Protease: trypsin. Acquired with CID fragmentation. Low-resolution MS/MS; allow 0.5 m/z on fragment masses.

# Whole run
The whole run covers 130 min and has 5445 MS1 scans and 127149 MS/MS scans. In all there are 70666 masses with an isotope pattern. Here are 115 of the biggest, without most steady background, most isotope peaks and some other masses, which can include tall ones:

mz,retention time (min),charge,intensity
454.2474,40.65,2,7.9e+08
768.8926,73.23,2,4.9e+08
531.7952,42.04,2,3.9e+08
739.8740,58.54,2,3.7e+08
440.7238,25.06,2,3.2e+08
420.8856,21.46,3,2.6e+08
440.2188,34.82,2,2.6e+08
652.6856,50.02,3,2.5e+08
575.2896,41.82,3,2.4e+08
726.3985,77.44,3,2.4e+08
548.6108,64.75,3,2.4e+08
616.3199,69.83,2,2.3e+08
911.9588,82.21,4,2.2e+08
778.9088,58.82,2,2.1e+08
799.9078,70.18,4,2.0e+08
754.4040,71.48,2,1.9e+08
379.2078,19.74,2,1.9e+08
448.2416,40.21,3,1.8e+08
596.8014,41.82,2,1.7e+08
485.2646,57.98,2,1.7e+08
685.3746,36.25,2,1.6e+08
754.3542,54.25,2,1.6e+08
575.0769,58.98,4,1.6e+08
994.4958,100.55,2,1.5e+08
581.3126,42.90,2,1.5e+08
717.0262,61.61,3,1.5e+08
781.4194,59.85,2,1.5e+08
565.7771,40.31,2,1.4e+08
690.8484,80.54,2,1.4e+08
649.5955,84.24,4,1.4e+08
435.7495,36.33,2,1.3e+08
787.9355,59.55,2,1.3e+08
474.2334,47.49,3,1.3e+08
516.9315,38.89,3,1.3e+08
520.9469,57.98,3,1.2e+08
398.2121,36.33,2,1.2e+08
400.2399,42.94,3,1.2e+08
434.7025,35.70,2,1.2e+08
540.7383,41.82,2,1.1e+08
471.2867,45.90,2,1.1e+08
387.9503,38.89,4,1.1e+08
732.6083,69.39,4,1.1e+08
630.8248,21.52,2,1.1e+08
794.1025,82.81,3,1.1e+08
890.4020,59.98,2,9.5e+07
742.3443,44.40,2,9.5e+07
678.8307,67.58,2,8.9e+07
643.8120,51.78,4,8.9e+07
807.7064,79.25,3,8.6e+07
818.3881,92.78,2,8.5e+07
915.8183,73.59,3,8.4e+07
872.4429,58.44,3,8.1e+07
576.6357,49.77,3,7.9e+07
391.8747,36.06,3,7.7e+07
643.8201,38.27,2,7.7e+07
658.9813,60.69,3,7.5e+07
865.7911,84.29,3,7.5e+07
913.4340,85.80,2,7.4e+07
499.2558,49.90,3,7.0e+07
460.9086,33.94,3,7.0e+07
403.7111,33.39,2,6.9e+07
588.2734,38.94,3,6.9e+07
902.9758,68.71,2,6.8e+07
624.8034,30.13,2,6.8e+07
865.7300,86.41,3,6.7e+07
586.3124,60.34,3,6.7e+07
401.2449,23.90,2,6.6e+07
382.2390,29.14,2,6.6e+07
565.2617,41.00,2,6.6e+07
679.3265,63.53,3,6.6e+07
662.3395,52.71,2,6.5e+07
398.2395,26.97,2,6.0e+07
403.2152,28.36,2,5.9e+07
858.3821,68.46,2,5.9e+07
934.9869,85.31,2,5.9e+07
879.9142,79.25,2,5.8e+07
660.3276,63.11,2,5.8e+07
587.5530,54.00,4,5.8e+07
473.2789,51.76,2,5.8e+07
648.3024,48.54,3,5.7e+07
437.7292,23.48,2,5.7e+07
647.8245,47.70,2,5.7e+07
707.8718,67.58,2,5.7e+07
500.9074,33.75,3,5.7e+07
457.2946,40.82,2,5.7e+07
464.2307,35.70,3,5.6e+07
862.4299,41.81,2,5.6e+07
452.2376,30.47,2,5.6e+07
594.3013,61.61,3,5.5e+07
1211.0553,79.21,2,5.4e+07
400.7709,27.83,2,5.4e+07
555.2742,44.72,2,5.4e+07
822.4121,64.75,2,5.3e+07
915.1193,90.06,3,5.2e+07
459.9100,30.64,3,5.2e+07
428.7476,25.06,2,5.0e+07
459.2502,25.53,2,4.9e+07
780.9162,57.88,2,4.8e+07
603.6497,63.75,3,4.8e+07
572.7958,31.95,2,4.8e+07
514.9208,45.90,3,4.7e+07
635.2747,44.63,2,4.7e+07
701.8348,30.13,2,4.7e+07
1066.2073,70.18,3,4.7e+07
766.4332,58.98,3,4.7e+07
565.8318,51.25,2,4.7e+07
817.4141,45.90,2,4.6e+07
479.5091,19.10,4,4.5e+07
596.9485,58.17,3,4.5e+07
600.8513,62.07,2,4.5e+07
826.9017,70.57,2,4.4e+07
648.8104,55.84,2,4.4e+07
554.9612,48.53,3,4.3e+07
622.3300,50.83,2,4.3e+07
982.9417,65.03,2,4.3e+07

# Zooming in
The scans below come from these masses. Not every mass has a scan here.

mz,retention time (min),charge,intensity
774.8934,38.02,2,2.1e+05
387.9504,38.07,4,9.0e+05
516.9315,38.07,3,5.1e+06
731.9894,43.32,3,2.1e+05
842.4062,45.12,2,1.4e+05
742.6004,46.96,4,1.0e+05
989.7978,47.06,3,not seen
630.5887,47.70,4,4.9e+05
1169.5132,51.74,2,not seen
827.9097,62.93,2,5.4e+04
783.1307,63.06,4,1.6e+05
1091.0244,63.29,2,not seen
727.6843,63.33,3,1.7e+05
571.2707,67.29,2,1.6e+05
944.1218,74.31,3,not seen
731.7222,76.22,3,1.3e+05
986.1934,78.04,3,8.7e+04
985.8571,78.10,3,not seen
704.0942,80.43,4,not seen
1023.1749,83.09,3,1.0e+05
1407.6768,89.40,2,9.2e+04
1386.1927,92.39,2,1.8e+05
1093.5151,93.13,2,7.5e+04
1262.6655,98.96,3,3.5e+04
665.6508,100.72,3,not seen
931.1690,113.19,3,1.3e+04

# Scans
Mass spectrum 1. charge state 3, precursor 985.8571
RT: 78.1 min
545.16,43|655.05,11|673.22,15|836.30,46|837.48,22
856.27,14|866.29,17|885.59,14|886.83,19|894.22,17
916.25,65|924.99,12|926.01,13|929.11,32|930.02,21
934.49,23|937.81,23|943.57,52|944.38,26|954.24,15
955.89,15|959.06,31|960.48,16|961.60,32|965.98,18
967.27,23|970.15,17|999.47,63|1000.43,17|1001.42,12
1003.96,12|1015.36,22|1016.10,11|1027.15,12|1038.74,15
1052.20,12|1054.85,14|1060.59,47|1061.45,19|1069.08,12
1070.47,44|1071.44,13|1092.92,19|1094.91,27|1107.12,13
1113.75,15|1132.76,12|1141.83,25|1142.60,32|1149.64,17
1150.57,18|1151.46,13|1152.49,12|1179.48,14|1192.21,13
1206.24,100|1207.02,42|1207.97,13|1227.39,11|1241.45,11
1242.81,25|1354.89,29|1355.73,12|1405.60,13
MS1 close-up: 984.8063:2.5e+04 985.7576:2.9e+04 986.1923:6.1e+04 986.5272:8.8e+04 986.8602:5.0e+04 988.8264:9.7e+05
Call: AITETAHPPQAWILVTGVAYYQPSLTK - very likely
Peak labels: 1206.24 [b22^2] | 999.47 [y8] | 943.57 [b18^2] | 1060.59 [b20^2] | 836.30 [y7] | 1070.47 [y9] | 545.16 [y5] | 1354.89 [b25^2] | 837.48 [y7+i] | 894.22 [b17^2] | 1000.43 [y8+i] | 673.22 [y6] | 1405.60 [b26^2] | 1071.44 [y9+i]

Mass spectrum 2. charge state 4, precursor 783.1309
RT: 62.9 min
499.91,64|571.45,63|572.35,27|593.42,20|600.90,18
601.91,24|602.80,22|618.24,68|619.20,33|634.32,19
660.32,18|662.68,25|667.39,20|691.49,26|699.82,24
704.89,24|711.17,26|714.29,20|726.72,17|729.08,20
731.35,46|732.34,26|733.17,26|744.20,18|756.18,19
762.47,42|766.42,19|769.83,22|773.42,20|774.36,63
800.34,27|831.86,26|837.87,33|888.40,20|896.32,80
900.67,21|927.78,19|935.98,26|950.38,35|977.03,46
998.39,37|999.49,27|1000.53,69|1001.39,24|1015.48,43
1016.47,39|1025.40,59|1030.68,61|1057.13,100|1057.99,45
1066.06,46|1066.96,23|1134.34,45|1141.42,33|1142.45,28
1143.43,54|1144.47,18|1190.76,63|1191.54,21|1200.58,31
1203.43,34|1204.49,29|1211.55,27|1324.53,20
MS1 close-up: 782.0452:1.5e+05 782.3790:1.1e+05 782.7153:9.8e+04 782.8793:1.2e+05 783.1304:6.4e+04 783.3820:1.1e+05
Call: EANQGTEDTKAEDDEERVLPGILNDTLR via the M+1 peak - toss-up
Peak labels: 896.32 [y24^3] | 1000.53 [y27^3 or b18-18^2] | 618.24 [y5] | 499.91 [b5 or y9^2] | 1143.43 [b21^2] | 1066.06 [b19^2] | 731.35 [y6] | 977.03 [y26^3] | 998.39 [y9] | 837.87 [b23^3] | 619.20 [y5+i] | 1200.58 [y21^2] | 999.49 [y9+i] | 711.17 [b19^3] | 732.34 [y6+i] | 714.29 [y6-17] | 927.78 [y16^2]

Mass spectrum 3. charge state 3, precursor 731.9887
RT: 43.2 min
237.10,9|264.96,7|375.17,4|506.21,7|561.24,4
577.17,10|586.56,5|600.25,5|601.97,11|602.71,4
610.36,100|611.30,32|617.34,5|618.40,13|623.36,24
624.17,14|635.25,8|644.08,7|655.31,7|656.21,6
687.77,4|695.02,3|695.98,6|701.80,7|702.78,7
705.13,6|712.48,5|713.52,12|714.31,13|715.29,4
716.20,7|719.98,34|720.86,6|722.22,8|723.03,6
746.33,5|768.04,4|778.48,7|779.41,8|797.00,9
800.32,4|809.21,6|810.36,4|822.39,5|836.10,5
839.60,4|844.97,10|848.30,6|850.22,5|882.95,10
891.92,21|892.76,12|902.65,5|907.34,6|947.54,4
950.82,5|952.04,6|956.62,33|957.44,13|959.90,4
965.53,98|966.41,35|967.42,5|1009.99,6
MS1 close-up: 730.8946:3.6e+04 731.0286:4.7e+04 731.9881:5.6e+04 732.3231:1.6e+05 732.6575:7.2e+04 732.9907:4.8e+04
Call: TYFSCTSAHTSTGDGTAMVTR - near certain
Peak labels: 965.53 [y19^2] | 891.92 [y18^2] | 601.97 [b5] | 844.97 [b17^2] | 882.95 [y18-18^2] | 577.17 [y5] | 237.10 [a2] | 797.00 [y16^2] | 635.25 [b12-18^2] | 264.96 [b2] | 506.21 [y4] | 809.21 [b16^2] | 848.30 [y17^2] | 907.34 [y9] | 746.33 [y15^2] | 850.22 [y8] | 959.90 [b19^2] | 375.17 [y3]

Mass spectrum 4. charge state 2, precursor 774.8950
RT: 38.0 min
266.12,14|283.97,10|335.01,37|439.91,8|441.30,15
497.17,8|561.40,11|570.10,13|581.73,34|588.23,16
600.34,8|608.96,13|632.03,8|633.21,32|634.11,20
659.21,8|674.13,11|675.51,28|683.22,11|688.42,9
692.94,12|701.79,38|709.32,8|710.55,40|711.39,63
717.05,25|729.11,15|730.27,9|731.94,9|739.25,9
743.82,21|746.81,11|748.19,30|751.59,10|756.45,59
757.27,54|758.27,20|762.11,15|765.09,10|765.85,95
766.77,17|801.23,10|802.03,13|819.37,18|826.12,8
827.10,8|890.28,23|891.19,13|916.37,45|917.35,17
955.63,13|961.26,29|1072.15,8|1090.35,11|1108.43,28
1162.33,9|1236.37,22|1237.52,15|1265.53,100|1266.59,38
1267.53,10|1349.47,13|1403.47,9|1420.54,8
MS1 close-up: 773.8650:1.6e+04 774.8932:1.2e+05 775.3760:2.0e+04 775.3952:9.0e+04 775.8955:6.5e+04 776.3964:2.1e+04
Call: KAIGAFAAADSFDHK - near certain
Peak labels: 1265.53 [b13] | 765.85 [precursor-18^2] | 916.37 [b10] | 710.55 [y14^2] | 701.79 [b14^2 or y14-18^2] | 1266.59 [b13+i] | 633.21 [y5] | 748.19 [y6] | 961.26 [y9] | 675.51 [y13^2] | 1108.43 [y10] | 890.28 [y8] | 1236.37 [y12] | 819.37 [y7] | 917.35 [b10+i] | 588.23 [b6] | 441.30 [b5] | 1237.52 [y12+i] | 266.12 [y2-18] | 891.19 [y8+i] | 1349.47 [y13] | 1090.35 [y10-18] | 801.23 [y7-18 or b9] | 283.97 [y2] | 1420.54 [y14] | 659.21 [b7]

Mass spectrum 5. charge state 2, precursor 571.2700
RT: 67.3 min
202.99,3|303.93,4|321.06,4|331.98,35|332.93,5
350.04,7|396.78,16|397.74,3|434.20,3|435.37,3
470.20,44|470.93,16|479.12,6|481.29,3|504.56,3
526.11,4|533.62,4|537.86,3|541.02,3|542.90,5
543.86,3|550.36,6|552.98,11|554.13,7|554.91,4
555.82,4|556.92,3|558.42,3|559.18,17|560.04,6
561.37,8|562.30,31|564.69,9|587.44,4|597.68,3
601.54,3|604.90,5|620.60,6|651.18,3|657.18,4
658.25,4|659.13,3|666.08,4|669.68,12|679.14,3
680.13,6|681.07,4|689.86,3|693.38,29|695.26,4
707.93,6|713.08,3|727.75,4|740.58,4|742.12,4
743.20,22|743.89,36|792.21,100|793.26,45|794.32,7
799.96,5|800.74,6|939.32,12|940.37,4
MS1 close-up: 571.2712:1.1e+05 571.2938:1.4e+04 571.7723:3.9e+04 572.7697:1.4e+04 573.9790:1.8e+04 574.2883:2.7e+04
Call: DSFPNFLACK - near certain
Peak labels: 792.21 [y7] | 793.26 [y7+i] | 470.20 [y8^2] | 331.98 [b3-18] | 562.30 [precursor-18^2] | 396.78 [y7^2] | 939.32 [y8] | 350.04 [b3] | 321.06 [y3] | 695.26 [y6] | 940.37 [y8+i] | 202.99 [b2] | 434.20 [y4]

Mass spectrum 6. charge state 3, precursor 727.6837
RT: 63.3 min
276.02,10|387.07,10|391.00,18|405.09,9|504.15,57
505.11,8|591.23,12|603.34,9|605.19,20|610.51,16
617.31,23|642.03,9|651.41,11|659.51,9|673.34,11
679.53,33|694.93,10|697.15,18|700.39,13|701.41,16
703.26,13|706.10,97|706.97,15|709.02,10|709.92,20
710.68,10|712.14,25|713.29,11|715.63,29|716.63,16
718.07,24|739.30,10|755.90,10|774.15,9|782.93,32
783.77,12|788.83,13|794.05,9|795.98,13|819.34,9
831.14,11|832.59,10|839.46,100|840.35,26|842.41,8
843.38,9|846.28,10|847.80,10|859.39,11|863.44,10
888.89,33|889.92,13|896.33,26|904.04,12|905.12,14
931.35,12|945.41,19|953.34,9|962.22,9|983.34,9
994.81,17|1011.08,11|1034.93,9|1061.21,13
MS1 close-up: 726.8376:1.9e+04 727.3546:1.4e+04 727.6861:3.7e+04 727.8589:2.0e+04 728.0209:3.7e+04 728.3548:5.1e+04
Call: YQVITN[+0.9840]GGQC[+57.0215]EAELIVEEK - toss-up; alternatively YQVITNGGQ[+0.9840]C[+57.0215]EAELIVEEK - long shot
Same sequence; the site is what is uncertain.
Peak labels (best match): 839.46 [y15^2 or b15^2] | 504.15 [y4 or b4] | 888.89 [b16^2] | 782.93 [b14^2] | 896.33 [y16^2] | 617.31 [y5 or b11-18^2] | 605.19 [b5] | 945.41 [y17^2] | 391.00 [b3] | 788.83 [y14^2] | 703.26 [b6-17 or y12^2] | 859.39 [y7] | 387.07 [y3-18] | 276.02 [y2] | 405.09 [y3] | 953.34 [b17^2]

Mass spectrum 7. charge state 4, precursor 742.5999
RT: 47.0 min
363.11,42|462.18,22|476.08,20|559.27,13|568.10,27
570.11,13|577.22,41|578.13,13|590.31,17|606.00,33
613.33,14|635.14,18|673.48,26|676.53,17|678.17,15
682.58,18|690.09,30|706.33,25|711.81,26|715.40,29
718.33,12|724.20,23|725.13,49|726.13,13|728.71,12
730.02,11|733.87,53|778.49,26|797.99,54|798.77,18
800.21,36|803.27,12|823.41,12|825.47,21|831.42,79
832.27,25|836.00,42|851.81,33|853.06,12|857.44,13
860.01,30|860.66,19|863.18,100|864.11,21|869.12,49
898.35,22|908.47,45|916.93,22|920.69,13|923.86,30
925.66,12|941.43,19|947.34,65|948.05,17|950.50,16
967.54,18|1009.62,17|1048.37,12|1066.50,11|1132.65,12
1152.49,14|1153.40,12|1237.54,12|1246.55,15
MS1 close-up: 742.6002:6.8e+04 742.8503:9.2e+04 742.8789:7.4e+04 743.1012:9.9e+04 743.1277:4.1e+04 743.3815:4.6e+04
Call: HIHQELDKELGESEGLSDDEETISTR - near certain
Peak labels: 863.18 [y16^2] | 831.42 [b22^3] | 797.99 [b21^3] | 869.12 [b23^3] | 908.47 [b16^2] | 363.11 [y3] | 577.22 [y5] | 606.00 [b16^3] | 851.81 [b15^2] | 715.40 [b12^2] | 673.48 [b18^3] | 711.81 [b19^3] | 706.33 [y6] | 476.08 [y4] | 635.14 [b17^3] | 1009.62 [b18^2] | 950.50 [y8] | 1246.55 [b22^2] | 1152.49 [y10] | 559.27 [y5-18] | 578.13 [y5+i] | 1237.54 [b22-18^2] | 823.41 [b14^2] | 1153.40 [y10+i] | 1048.37 [y9-17 or y19^2]

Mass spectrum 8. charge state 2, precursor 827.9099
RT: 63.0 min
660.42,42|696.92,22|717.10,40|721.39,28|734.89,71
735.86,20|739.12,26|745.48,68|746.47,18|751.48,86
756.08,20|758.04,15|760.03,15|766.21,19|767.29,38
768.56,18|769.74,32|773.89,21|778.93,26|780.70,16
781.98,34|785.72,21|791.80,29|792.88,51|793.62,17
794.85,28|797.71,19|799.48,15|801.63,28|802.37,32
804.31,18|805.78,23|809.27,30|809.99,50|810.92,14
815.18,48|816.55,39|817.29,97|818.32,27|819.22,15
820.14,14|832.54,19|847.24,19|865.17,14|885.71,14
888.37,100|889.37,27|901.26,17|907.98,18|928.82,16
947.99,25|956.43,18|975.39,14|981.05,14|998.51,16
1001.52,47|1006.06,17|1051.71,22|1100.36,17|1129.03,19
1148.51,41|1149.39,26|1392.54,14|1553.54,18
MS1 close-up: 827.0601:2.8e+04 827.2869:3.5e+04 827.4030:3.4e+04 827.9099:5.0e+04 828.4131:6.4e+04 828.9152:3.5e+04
Call: YVN[+0.9840]EFLAPALC[+57.0215]TQK - very likely
Peak labels: 888.37 [y8] | 817.29 [y7] | 1001.52 [y9] | 1148.51 [y10] | 767.29 [b6] | 818.32 [y7+i] | 889.37 [y8+i] | 1149.39 [y10+i] | 696.92 [y12^2] | 1392.54 [y12]

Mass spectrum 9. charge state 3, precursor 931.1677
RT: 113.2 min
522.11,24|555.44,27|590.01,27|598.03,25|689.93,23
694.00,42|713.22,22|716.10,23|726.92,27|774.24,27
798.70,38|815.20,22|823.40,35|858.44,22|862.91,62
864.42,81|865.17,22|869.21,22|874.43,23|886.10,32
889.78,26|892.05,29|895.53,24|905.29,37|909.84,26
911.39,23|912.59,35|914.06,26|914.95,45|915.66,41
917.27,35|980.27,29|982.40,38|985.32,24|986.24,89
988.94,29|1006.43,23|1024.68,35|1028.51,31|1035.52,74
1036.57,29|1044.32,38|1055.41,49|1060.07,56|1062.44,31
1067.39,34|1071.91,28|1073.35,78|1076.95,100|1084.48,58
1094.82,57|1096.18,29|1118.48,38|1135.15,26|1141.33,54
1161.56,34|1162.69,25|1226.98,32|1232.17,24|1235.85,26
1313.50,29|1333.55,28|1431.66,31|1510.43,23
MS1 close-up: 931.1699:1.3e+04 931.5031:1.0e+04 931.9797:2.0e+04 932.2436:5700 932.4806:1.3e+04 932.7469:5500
Call: AQIQTVIDANMFPALISILQTAEFR via the M+1 peak - long shot
Peak labels: 864.42 [y7] | 1084.48 [b20^2] | 798.70 [b15-18^2] | 1135.15 [b21^2] | 522.11 [y4] | 869.21 [y15^2]

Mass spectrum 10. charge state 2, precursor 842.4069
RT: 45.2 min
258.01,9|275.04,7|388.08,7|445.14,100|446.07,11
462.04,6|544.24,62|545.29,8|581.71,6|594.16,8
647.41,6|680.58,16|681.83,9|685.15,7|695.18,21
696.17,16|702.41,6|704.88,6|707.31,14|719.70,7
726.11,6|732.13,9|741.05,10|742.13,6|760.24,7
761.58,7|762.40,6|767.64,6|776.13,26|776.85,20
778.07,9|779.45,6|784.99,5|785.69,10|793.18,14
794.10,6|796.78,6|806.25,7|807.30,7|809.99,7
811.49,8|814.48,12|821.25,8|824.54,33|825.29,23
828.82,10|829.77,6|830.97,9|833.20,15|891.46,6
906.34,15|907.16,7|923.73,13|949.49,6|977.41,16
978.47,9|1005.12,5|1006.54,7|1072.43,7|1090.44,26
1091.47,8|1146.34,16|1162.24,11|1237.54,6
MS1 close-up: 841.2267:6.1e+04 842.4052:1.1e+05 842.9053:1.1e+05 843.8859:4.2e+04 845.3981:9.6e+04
Call: IYDVSEAKAEDTSQK - very likely
Peak labels: 776.85 [y14-18^2] | 977.41 [y9 or b9] | 906.34 [y8 or b8] | 833.20 [precursor-18^2] | 707.31 [y6 or b6] | 258.01 [y2-17] | 275.04 [y2] | 949.49 [a9]

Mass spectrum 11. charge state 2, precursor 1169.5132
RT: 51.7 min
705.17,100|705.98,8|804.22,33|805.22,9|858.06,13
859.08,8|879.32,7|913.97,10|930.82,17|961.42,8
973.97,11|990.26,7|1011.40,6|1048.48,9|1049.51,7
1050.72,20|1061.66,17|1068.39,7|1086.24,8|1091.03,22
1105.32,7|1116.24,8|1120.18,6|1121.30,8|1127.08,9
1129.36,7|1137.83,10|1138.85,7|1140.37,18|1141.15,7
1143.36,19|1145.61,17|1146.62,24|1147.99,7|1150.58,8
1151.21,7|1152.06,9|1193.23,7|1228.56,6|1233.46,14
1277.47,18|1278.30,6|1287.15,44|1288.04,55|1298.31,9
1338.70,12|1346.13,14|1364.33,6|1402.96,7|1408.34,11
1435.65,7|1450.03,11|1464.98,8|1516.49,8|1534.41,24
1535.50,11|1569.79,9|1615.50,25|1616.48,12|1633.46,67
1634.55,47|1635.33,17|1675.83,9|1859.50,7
Call: YDISPSPESEGDSAVVPGC[+57.0215]ESR - very likely
Peak labels: 705.17 [y6] | 1633.46 [b16] | 1634.55 [b16+i] | 804.22 [y7] | 1615.50 [b16-18] | 1534.41 [b15] | 1277.47 [b12] | 1233.46 [y12] | 1616.48 [b16-18+i] | 973.97 [y19^2] | 1535.50 [b15+i] | 1675.83 [y16] | 805.22 [y7+i] | 705.98 [y6+i] | 1516.49 [b15-18] | 1105.32 [b10] | 1435.65 [b14] | 1278.30 [b12+i] | 1364.33 [b13]

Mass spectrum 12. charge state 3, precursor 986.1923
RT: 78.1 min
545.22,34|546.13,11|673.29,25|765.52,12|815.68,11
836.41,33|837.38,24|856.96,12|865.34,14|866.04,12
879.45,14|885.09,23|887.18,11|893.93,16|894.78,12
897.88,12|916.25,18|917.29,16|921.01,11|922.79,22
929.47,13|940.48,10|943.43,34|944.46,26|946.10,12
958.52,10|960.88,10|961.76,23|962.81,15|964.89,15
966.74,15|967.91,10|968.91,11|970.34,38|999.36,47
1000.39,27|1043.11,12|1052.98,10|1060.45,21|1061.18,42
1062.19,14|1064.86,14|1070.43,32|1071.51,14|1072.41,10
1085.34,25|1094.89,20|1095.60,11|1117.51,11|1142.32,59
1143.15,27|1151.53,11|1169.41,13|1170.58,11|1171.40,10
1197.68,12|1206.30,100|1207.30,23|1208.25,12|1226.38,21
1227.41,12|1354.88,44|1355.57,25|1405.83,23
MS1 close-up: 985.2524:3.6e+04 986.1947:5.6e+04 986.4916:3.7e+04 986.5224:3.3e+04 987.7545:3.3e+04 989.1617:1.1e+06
Call: AITETAHPPQAWILVTGVAYYQPSLTK via the M+1 peak - very likely
Peak labels: 1206.30 [b22^2] | 1142.32 [b21^2] | 999.36 [y8] | 1354.88 [b25^2] | 545.22 [y5] | 943.43 [b18^2] | 836.41 [y7] | 1070.43 [y9] | 1000.39 [y8+i] | 673.29 [y6] | 1060.45 [b20^2] | 893.93 [b17^2] | 1071.51 [y9+i] | 865.34 [b16^2] | 1169.41 [y10] | 765.52 [b14^2] | 1151.53 [y10-18] | 1117.51 [b11] | 1170.58 [y10+i] | 546.13 [y5+i]

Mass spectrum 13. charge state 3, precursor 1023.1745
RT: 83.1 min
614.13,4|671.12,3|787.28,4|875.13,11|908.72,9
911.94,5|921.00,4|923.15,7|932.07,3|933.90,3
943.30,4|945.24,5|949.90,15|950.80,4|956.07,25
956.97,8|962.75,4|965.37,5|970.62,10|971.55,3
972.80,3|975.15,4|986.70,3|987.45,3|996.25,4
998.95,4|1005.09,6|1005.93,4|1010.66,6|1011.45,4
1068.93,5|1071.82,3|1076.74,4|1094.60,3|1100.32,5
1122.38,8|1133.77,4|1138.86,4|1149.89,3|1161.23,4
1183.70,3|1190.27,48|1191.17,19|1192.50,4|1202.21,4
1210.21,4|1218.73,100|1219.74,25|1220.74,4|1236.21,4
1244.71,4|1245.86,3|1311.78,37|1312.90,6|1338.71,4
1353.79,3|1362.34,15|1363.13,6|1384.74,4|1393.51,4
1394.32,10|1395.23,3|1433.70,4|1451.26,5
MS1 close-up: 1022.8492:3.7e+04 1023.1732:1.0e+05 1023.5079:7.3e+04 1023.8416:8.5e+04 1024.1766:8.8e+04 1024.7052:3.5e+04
Call: ASWTWGPEGQGAILLVNC[+57.0215]DRDTPWLPK - very likely
Peak labels: 1218.73 [y22^2] | 1190.27 [y21^2] | 1311.78 [y23^2] | 956.07 [y16^2] | 1362.34 [y24^2] | 875.13 [y23^3] | 970.62 [y25^3] | 908.72 [y24^3]

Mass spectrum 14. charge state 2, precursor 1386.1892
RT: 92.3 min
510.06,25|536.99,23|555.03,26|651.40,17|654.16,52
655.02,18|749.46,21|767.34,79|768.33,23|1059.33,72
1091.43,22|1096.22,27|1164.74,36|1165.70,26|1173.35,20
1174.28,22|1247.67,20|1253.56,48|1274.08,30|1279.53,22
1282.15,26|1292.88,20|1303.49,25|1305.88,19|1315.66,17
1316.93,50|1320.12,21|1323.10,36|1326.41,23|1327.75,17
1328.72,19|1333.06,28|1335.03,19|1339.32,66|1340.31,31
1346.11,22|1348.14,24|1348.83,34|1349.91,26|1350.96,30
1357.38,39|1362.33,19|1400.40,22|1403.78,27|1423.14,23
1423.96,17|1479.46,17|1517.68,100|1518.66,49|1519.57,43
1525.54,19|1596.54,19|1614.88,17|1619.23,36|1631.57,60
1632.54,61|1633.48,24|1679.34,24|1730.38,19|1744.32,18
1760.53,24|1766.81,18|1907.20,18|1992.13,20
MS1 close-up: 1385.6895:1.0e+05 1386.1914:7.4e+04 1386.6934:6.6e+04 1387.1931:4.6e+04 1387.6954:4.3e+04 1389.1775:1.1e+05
Call: AGDVVLVIPFQNPEEQDEGWLMGVK via the M+1 peak - likely; alternatively AGDVVLVIPFQNPEEQ[+0.9840]DEGWLMGVK - long shot
A deamidated peptide is hard to tell from a heavier isotope of the unmodified one.
Peak labels (best match): 1517.68 [y13] | 767.34 [b8] | 1059.33 [y18^2] | 1632.54 [y14+i] | 1631.57 [y14] | 654.16 [b7] | 1518.66 [y13+i] | 1253.56 [b12] | 555.03 [b6] | 536.99 [b6-18] | 768.33 [b8+i] | 749.46 [b8-18] | 655.02 [b7+i] | 1479.46 [b14]

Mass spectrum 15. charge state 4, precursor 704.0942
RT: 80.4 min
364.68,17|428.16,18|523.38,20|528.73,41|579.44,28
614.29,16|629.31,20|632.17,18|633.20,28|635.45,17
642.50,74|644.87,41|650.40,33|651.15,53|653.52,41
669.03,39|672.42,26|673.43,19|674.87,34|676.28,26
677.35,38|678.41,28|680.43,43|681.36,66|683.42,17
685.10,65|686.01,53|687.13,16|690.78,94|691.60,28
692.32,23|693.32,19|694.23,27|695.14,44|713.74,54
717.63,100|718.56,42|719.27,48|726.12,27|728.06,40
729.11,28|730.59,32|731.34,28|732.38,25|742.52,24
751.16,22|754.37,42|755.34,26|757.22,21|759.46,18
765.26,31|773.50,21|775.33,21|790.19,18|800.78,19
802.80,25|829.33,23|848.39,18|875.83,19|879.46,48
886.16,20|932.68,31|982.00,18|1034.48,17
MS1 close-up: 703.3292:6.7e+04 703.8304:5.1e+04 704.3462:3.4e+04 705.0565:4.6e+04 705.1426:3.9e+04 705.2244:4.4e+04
Call: IVEYLQSYDEITAMTGDGVNDAPALK - very likely
Peak labels: 879.46 [b15^2] | 680.43 [y14^2] | 644.87 [y13^2] | 731.34 [y15^2] | 579.44 [y12^2] | 428.16 [y4] | 1034.48 [y20^2 or b19-18^2] | 614.29 [y6]

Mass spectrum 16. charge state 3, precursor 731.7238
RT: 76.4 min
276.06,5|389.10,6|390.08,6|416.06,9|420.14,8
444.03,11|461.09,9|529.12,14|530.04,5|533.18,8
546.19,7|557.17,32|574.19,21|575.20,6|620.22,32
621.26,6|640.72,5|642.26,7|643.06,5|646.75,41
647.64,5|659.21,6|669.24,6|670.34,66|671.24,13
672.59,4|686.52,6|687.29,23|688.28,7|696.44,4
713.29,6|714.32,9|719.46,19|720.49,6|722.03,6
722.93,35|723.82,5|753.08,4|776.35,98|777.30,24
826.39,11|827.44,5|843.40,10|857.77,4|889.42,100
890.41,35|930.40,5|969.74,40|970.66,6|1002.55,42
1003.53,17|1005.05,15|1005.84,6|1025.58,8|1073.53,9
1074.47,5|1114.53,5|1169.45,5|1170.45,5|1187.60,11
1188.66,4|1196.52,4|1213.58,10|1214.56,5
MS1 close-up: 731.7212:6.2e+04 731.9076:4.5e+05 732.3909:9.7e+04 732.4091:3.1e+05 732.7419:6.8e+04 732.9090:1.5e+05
Call: unidentified

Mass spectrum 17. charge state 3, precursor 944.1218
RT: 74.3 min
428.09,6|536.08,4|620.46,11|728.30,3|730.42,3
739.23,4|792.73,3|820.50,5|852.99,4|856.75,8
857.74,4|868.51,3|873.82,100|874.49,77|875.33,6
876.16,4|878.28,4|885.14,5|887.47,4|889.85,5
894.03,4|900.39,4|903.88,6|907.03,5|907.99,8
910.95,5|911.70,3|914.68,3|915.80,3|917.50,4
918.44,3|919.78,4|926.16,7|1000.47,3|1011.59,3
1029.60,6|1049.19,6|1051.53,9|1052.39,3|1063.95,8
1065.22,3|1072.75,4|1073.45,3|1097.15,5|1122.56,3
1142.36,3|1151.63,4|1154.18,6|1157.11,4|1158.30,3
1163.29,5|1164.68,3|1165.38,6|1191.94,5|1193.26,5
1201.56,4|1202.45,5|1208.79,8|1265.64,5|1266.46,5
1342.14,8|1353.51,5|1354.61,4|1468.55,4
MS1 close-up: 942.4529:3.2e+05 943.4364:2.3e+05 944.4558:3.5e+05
Call: IVEYLQSYDEITAM[+15.9949]TGDGVNDAPALK via the M+1 peak - toss-up
Peak labels: 1051.53 [b19^2] | 1342.14 [b25^2] | 1163.29 [y22^2] | 1353.51 [b11] | 917.50 [y18^2] | 1354.61 [b11+i] | 1201.56 [b22^2]

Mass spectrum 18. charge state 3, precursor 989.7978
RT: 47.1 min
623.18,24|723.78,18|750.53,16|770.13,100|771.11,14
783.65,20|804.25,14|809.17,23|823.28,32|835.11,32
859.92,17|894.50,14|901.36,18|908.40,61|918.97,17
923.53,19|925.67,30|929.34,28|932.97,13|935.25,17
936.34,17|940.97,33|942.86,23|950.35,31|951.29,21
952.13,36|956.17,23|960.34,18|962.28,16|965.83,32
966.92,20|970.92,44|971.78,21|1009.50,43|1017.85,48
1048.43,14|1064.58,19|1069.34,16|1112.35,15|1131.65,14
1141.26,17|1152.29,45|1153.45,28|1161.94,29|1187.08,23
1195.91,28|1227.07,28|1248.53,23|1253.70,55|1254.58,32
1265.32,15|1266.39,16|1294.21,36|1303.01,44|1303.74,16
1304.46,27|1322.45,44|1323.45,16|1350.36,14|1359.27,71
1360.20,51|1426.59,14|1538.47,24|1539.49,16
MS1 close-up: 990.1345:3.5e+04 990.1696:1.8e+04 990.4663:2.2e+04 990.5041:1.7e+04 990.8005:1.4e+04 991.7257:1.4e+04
Same neutral mass as scan 7, at another charge and at about the same time. Recurring here: scan 7's b14^2, b16^2, b18^2, y8 and y10.
Call: HIHQELDKELGESEGLSDDEETISTR - near certain
Peak labels: 770.13 [y14^2] | 1359.27 [y24^2] | 908.40 [b16^2] | 1152.29 [y10] | 1322.45 [y12] | 1303.01 [b23^2] | 1009.50 [b18^2] | 952.13 [b17^2] | 835.11 [y7] | 823.28 [b14^2] | 950.35 [y8] | 1161.94 [y21^2] | 1195.91 [b21^2] | 1153.45 [y10+i] | 1304.46 [y12-18] | 1538.47 [y14] | 1187.08 [b21-18^2] | 942.86 [b17-18^2] | 951.29 [y8+i] | 1539.49 [y14+i] | 1323.45 [y12+i] | 1265.32 [y11] | 1112.35 [b9-18] | 1131.65 [b20^2] | 1048.43 [y19^2 or y9-17]

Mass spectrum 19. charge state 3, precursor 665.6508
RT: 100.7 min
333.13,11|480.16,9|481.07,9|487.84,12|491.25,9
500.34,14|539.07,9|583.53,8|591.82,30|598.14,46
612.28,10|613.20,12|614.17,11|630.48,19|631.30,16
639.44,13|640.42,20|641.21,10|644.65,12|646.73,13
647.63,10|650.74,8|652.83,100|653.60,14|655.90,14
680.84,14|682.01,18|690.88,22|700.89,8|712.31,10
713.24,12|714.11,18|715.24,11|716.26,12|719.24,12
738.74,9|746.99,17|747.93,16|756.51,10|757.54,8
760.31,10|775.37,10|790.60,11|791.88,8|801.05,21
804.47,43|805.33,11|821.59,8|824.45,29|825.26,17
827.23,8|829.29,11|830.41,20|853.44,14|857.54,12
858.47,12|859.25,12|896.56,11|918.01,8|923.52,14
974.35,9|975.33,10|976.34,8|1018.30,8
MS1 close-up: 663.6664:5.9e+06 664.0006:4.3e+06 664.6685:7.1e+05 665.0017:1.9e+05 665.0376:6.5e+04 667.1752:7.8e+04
Call: YDSSFRYTGSPDSLRSR via the M+1 peak - toss-up
Peak labels: 830.41 [y7] | 487.84 [y9^2] | 974.35 [y9]

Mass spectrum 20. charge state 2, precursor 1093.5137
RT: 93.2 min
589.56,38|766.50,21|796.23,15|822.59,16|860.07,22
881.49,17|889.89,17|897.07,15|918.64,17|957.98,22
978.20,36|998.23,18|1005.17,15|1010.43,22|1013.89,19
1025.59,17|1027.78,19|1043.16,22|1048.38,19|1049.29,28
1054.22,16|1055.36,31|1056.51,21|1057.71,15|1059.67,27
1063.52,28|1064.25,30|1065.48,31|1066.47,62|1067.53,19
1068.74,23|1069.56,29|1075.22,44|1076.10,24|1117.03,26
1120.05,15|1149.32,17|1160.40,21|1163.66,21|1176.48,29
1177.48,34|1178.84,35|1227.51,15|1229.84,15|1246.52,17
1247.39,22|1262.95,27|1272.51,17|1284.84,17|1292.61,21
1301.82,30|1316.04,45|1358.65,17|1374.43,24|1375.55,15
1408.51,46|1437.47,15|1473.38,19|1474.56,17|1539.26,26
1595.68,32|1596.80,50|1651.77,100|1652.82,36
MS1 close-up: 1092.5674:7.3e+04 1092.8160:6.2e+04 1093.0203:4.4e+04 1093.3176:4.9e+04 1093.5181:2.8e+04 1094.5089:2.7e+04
Call: NDLQLQVQ[+0.9840]AEADGLADAEER - long shot
Peak labels: 1358.65 [y13-17] | 1246.52 [y12]

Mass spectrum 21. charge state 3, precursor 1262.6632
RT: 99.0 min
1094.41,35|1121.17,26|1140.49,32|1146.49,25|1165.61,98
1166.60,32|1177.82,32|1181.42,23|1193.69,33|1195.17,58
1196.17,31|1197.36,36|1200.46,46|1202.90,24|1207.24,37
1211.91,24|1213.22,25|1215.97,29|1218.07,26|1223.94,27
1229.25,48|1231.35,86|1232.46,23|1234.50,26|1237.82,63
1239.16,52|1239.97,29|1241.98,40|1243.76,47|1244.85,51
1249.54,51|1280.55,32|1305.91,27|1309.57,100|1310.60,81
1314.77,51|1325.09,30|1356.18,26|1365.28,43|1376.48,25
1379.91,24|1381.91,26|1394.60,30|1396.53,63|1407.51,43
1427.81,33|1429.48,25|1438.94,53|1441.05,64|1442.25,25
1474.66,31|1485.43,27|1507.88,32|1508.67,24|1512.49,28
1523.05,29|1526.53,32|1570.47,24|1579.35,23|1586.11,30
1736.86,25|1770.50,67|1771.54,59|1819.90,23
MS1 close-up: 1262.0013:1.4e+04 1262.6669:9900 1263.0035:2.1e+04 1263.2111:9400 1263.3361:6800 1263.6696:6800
Call: KPSPEELDKGIDPDSPLFQAILDNPVVQ[+0.9840]LGLTNPK - long shot; alternatively KPSPEELDKGIDPDSPLFQAILDN[+0.9840]PVVQLGLTNPK - long shot; alternatively KPSPEELDKGIDPDSPLFQAILDNPVVQLGLTNPK via the M+1 peak - long shot; alternatively KPSPEELDKGIDPDSPLFQ[+0.9840]AILDNPVVQLGLTNPK - long shot
Peak labels (best match): 1309.57 [b12] | 1310.60 [b12+i] | 1239.16 [y23^2] | 1280.55 [y12] | 1523.05 [b28^2] | 1381.91 [y26^2] | 1570.47 [b29-18^2] | 1579.35 [b29^2]

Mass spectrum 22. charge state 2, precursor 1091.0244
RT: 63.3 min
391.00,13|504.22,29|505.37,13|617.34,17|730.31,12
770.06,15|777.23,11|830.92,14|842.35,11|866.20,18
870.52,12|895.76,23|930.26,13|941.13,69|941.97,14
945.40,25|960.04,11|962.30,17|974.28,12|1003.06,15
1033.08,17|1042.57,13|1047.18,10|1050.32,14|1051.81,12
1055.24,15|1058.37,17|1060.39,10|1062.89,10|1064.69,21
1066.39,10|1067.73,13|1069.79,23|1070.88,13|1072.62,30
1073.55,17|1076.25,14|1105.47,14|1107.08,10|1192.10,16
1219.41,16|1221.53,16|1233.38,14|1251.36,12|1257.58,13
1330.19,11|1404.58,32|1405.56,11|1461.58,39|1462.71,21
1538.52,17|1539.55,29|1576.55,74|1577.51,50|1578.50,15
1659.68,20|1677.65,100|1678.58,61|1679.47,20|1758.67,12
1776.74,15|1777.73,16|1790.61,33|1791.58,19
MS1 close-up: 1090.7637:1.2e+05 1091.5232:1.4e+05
Call: YQVITN[+0.9840]GGQC[+57.0215]EAELIVEEK - near certain
Peak labels: 1677.65 [y15] | 1576.55 [y14] | 1678.58 [y15+i] | 1577.51 [y14+i] | 1461.58 [y13] | 1790.61 [y16] | 1404.58 [y12] | 504.22 [b4 or y4] | 945.40 [y17^2 or b9-17] | 895.76 [y16^2] | 1462.71 [y13+i] | 1659.68 [b15-18 or y15-18] | 1791.58 [y16+i] | 962.30 [b9] | 617.34 [y5] | 1219.41 [y10] | 1777.73 [b16+i] | 1776.74 [b16] | 1233.38 [b11-18] | 391.00 [b3] | 730.31 [y6] | 1758.67 [b16-18] | 1251.36 [b11] | 1405.56 [y12+i] | 777.23 [b7] | 842.35 [y7-17]

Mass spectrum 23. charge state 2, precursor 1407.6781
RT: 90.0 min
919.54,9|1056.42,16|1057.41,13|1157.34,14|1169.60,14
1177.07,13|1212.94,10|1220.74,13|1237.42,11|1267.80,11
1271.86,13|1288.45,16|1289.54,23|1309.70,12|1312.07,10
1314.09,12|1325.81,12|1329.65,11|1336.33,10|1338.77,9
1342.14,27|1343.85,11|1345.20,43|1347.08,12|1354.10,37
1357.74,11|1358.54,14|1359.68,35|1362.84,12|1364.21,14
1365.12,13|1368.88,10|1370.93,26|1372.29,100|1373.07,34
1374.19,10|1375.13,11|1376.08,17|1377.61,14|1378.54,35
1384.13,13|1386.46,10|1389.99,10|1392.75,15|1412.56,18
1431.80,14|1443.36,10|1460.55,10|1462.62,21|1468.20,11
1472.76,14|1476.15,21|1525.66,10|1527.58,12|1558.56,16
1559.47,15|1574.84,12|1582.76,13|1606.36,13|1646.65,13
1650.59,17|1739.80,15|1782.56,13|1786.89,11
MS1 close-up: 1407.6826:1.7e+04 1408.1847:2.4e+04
Call: IVEYLQSYDEITAMTGDGVNDAPALK via the M+1 peak - toss-up
Peak labels: 1359.68 [y14] | 1056.42 [y11] | 1288.45 [y13] | 1739.80 [b15-18] | 1157.34 [y12] | 1057.41 [y11+i] | 1525.66 [b13] | 1460.55 [y15]

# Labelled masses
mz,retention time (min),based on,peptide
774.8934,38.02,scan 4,KAIGAFAAADSFDHK
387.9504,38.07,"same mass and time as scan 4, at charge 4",KAIGAFAAADSFDHK
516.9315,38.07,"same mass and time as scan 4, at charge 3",KAIGAFAAADSFDHK
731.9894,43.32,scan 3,TYFSCTSAHTSTGDGTAMVTR
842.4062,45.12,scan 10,IYDVSEAKAEDTSQK
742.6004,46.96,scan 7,HIHQELDKELGESEGLSDDEETISTR
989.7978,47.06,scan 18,HIHQELDKELGESEGLSDDEETISTR
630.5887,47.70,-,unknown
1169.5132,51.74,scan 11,YDISPSPESEGDSAVVPGC[+57.0215]ESR
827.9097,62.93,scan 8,YVN[+0.9840]EFLAPALC[+57.0215]TQK
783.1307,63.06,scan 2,EANQGTEDTKAEDDEERVLPGILNDTLR via the M+1 peak (uncertain)
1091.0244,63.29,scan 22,YQVITN[+0.9840]GGQC[+57.0215]EAELIVEEK
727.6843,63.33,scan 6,YQVITN[+0.9840]GGQC[+57.0215]EAELIVEEK (only a guess)
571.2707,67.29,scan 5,DSFPNFLACK
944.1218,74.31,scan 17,IVEYLQSYDEITAM[+15.9949]TGDGVNDAPALK via the M+1 peak (uncertain)
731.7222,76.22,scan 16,unknown
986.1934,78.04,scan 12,AITETAHPPQAWILVTGVAYYQPSLTK via the M+1 peak
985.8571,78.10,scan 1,AITETAHPPQAWILVTGVAYYQPSLTK
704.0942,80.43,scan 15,IVEYLQSYDEITAMTGDGVNDAPALK
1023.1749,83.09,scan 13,ASWTWGPEGQGAILLVNC[+57.0215]DRDTPWLPK
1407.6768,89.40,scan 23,IVEYLQSYDEITAMTGDGVNDAPALK via the M+1 peak (uncertain)
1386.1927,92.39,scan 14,AGDVVLVIPFQNPEEQDEGWLMGVK via the M+1 peak (uncertain)
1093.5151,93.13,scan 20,NDLQLQVQ[+0.9840]AEADGLADAEER (only a guess)
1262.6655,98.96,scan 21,KPSPEELDKGIDPDSPLFQAILDNPVVQ[+0.9840]LGLTNPK (only a guess)
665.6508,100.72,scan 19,YDSSFRYTGSPDSLRSR via the M+1 peak (only a guess)
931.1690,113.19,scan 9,AQIQTVIDANMFPALISILQTAEFR via the M+1 peak (only a guess)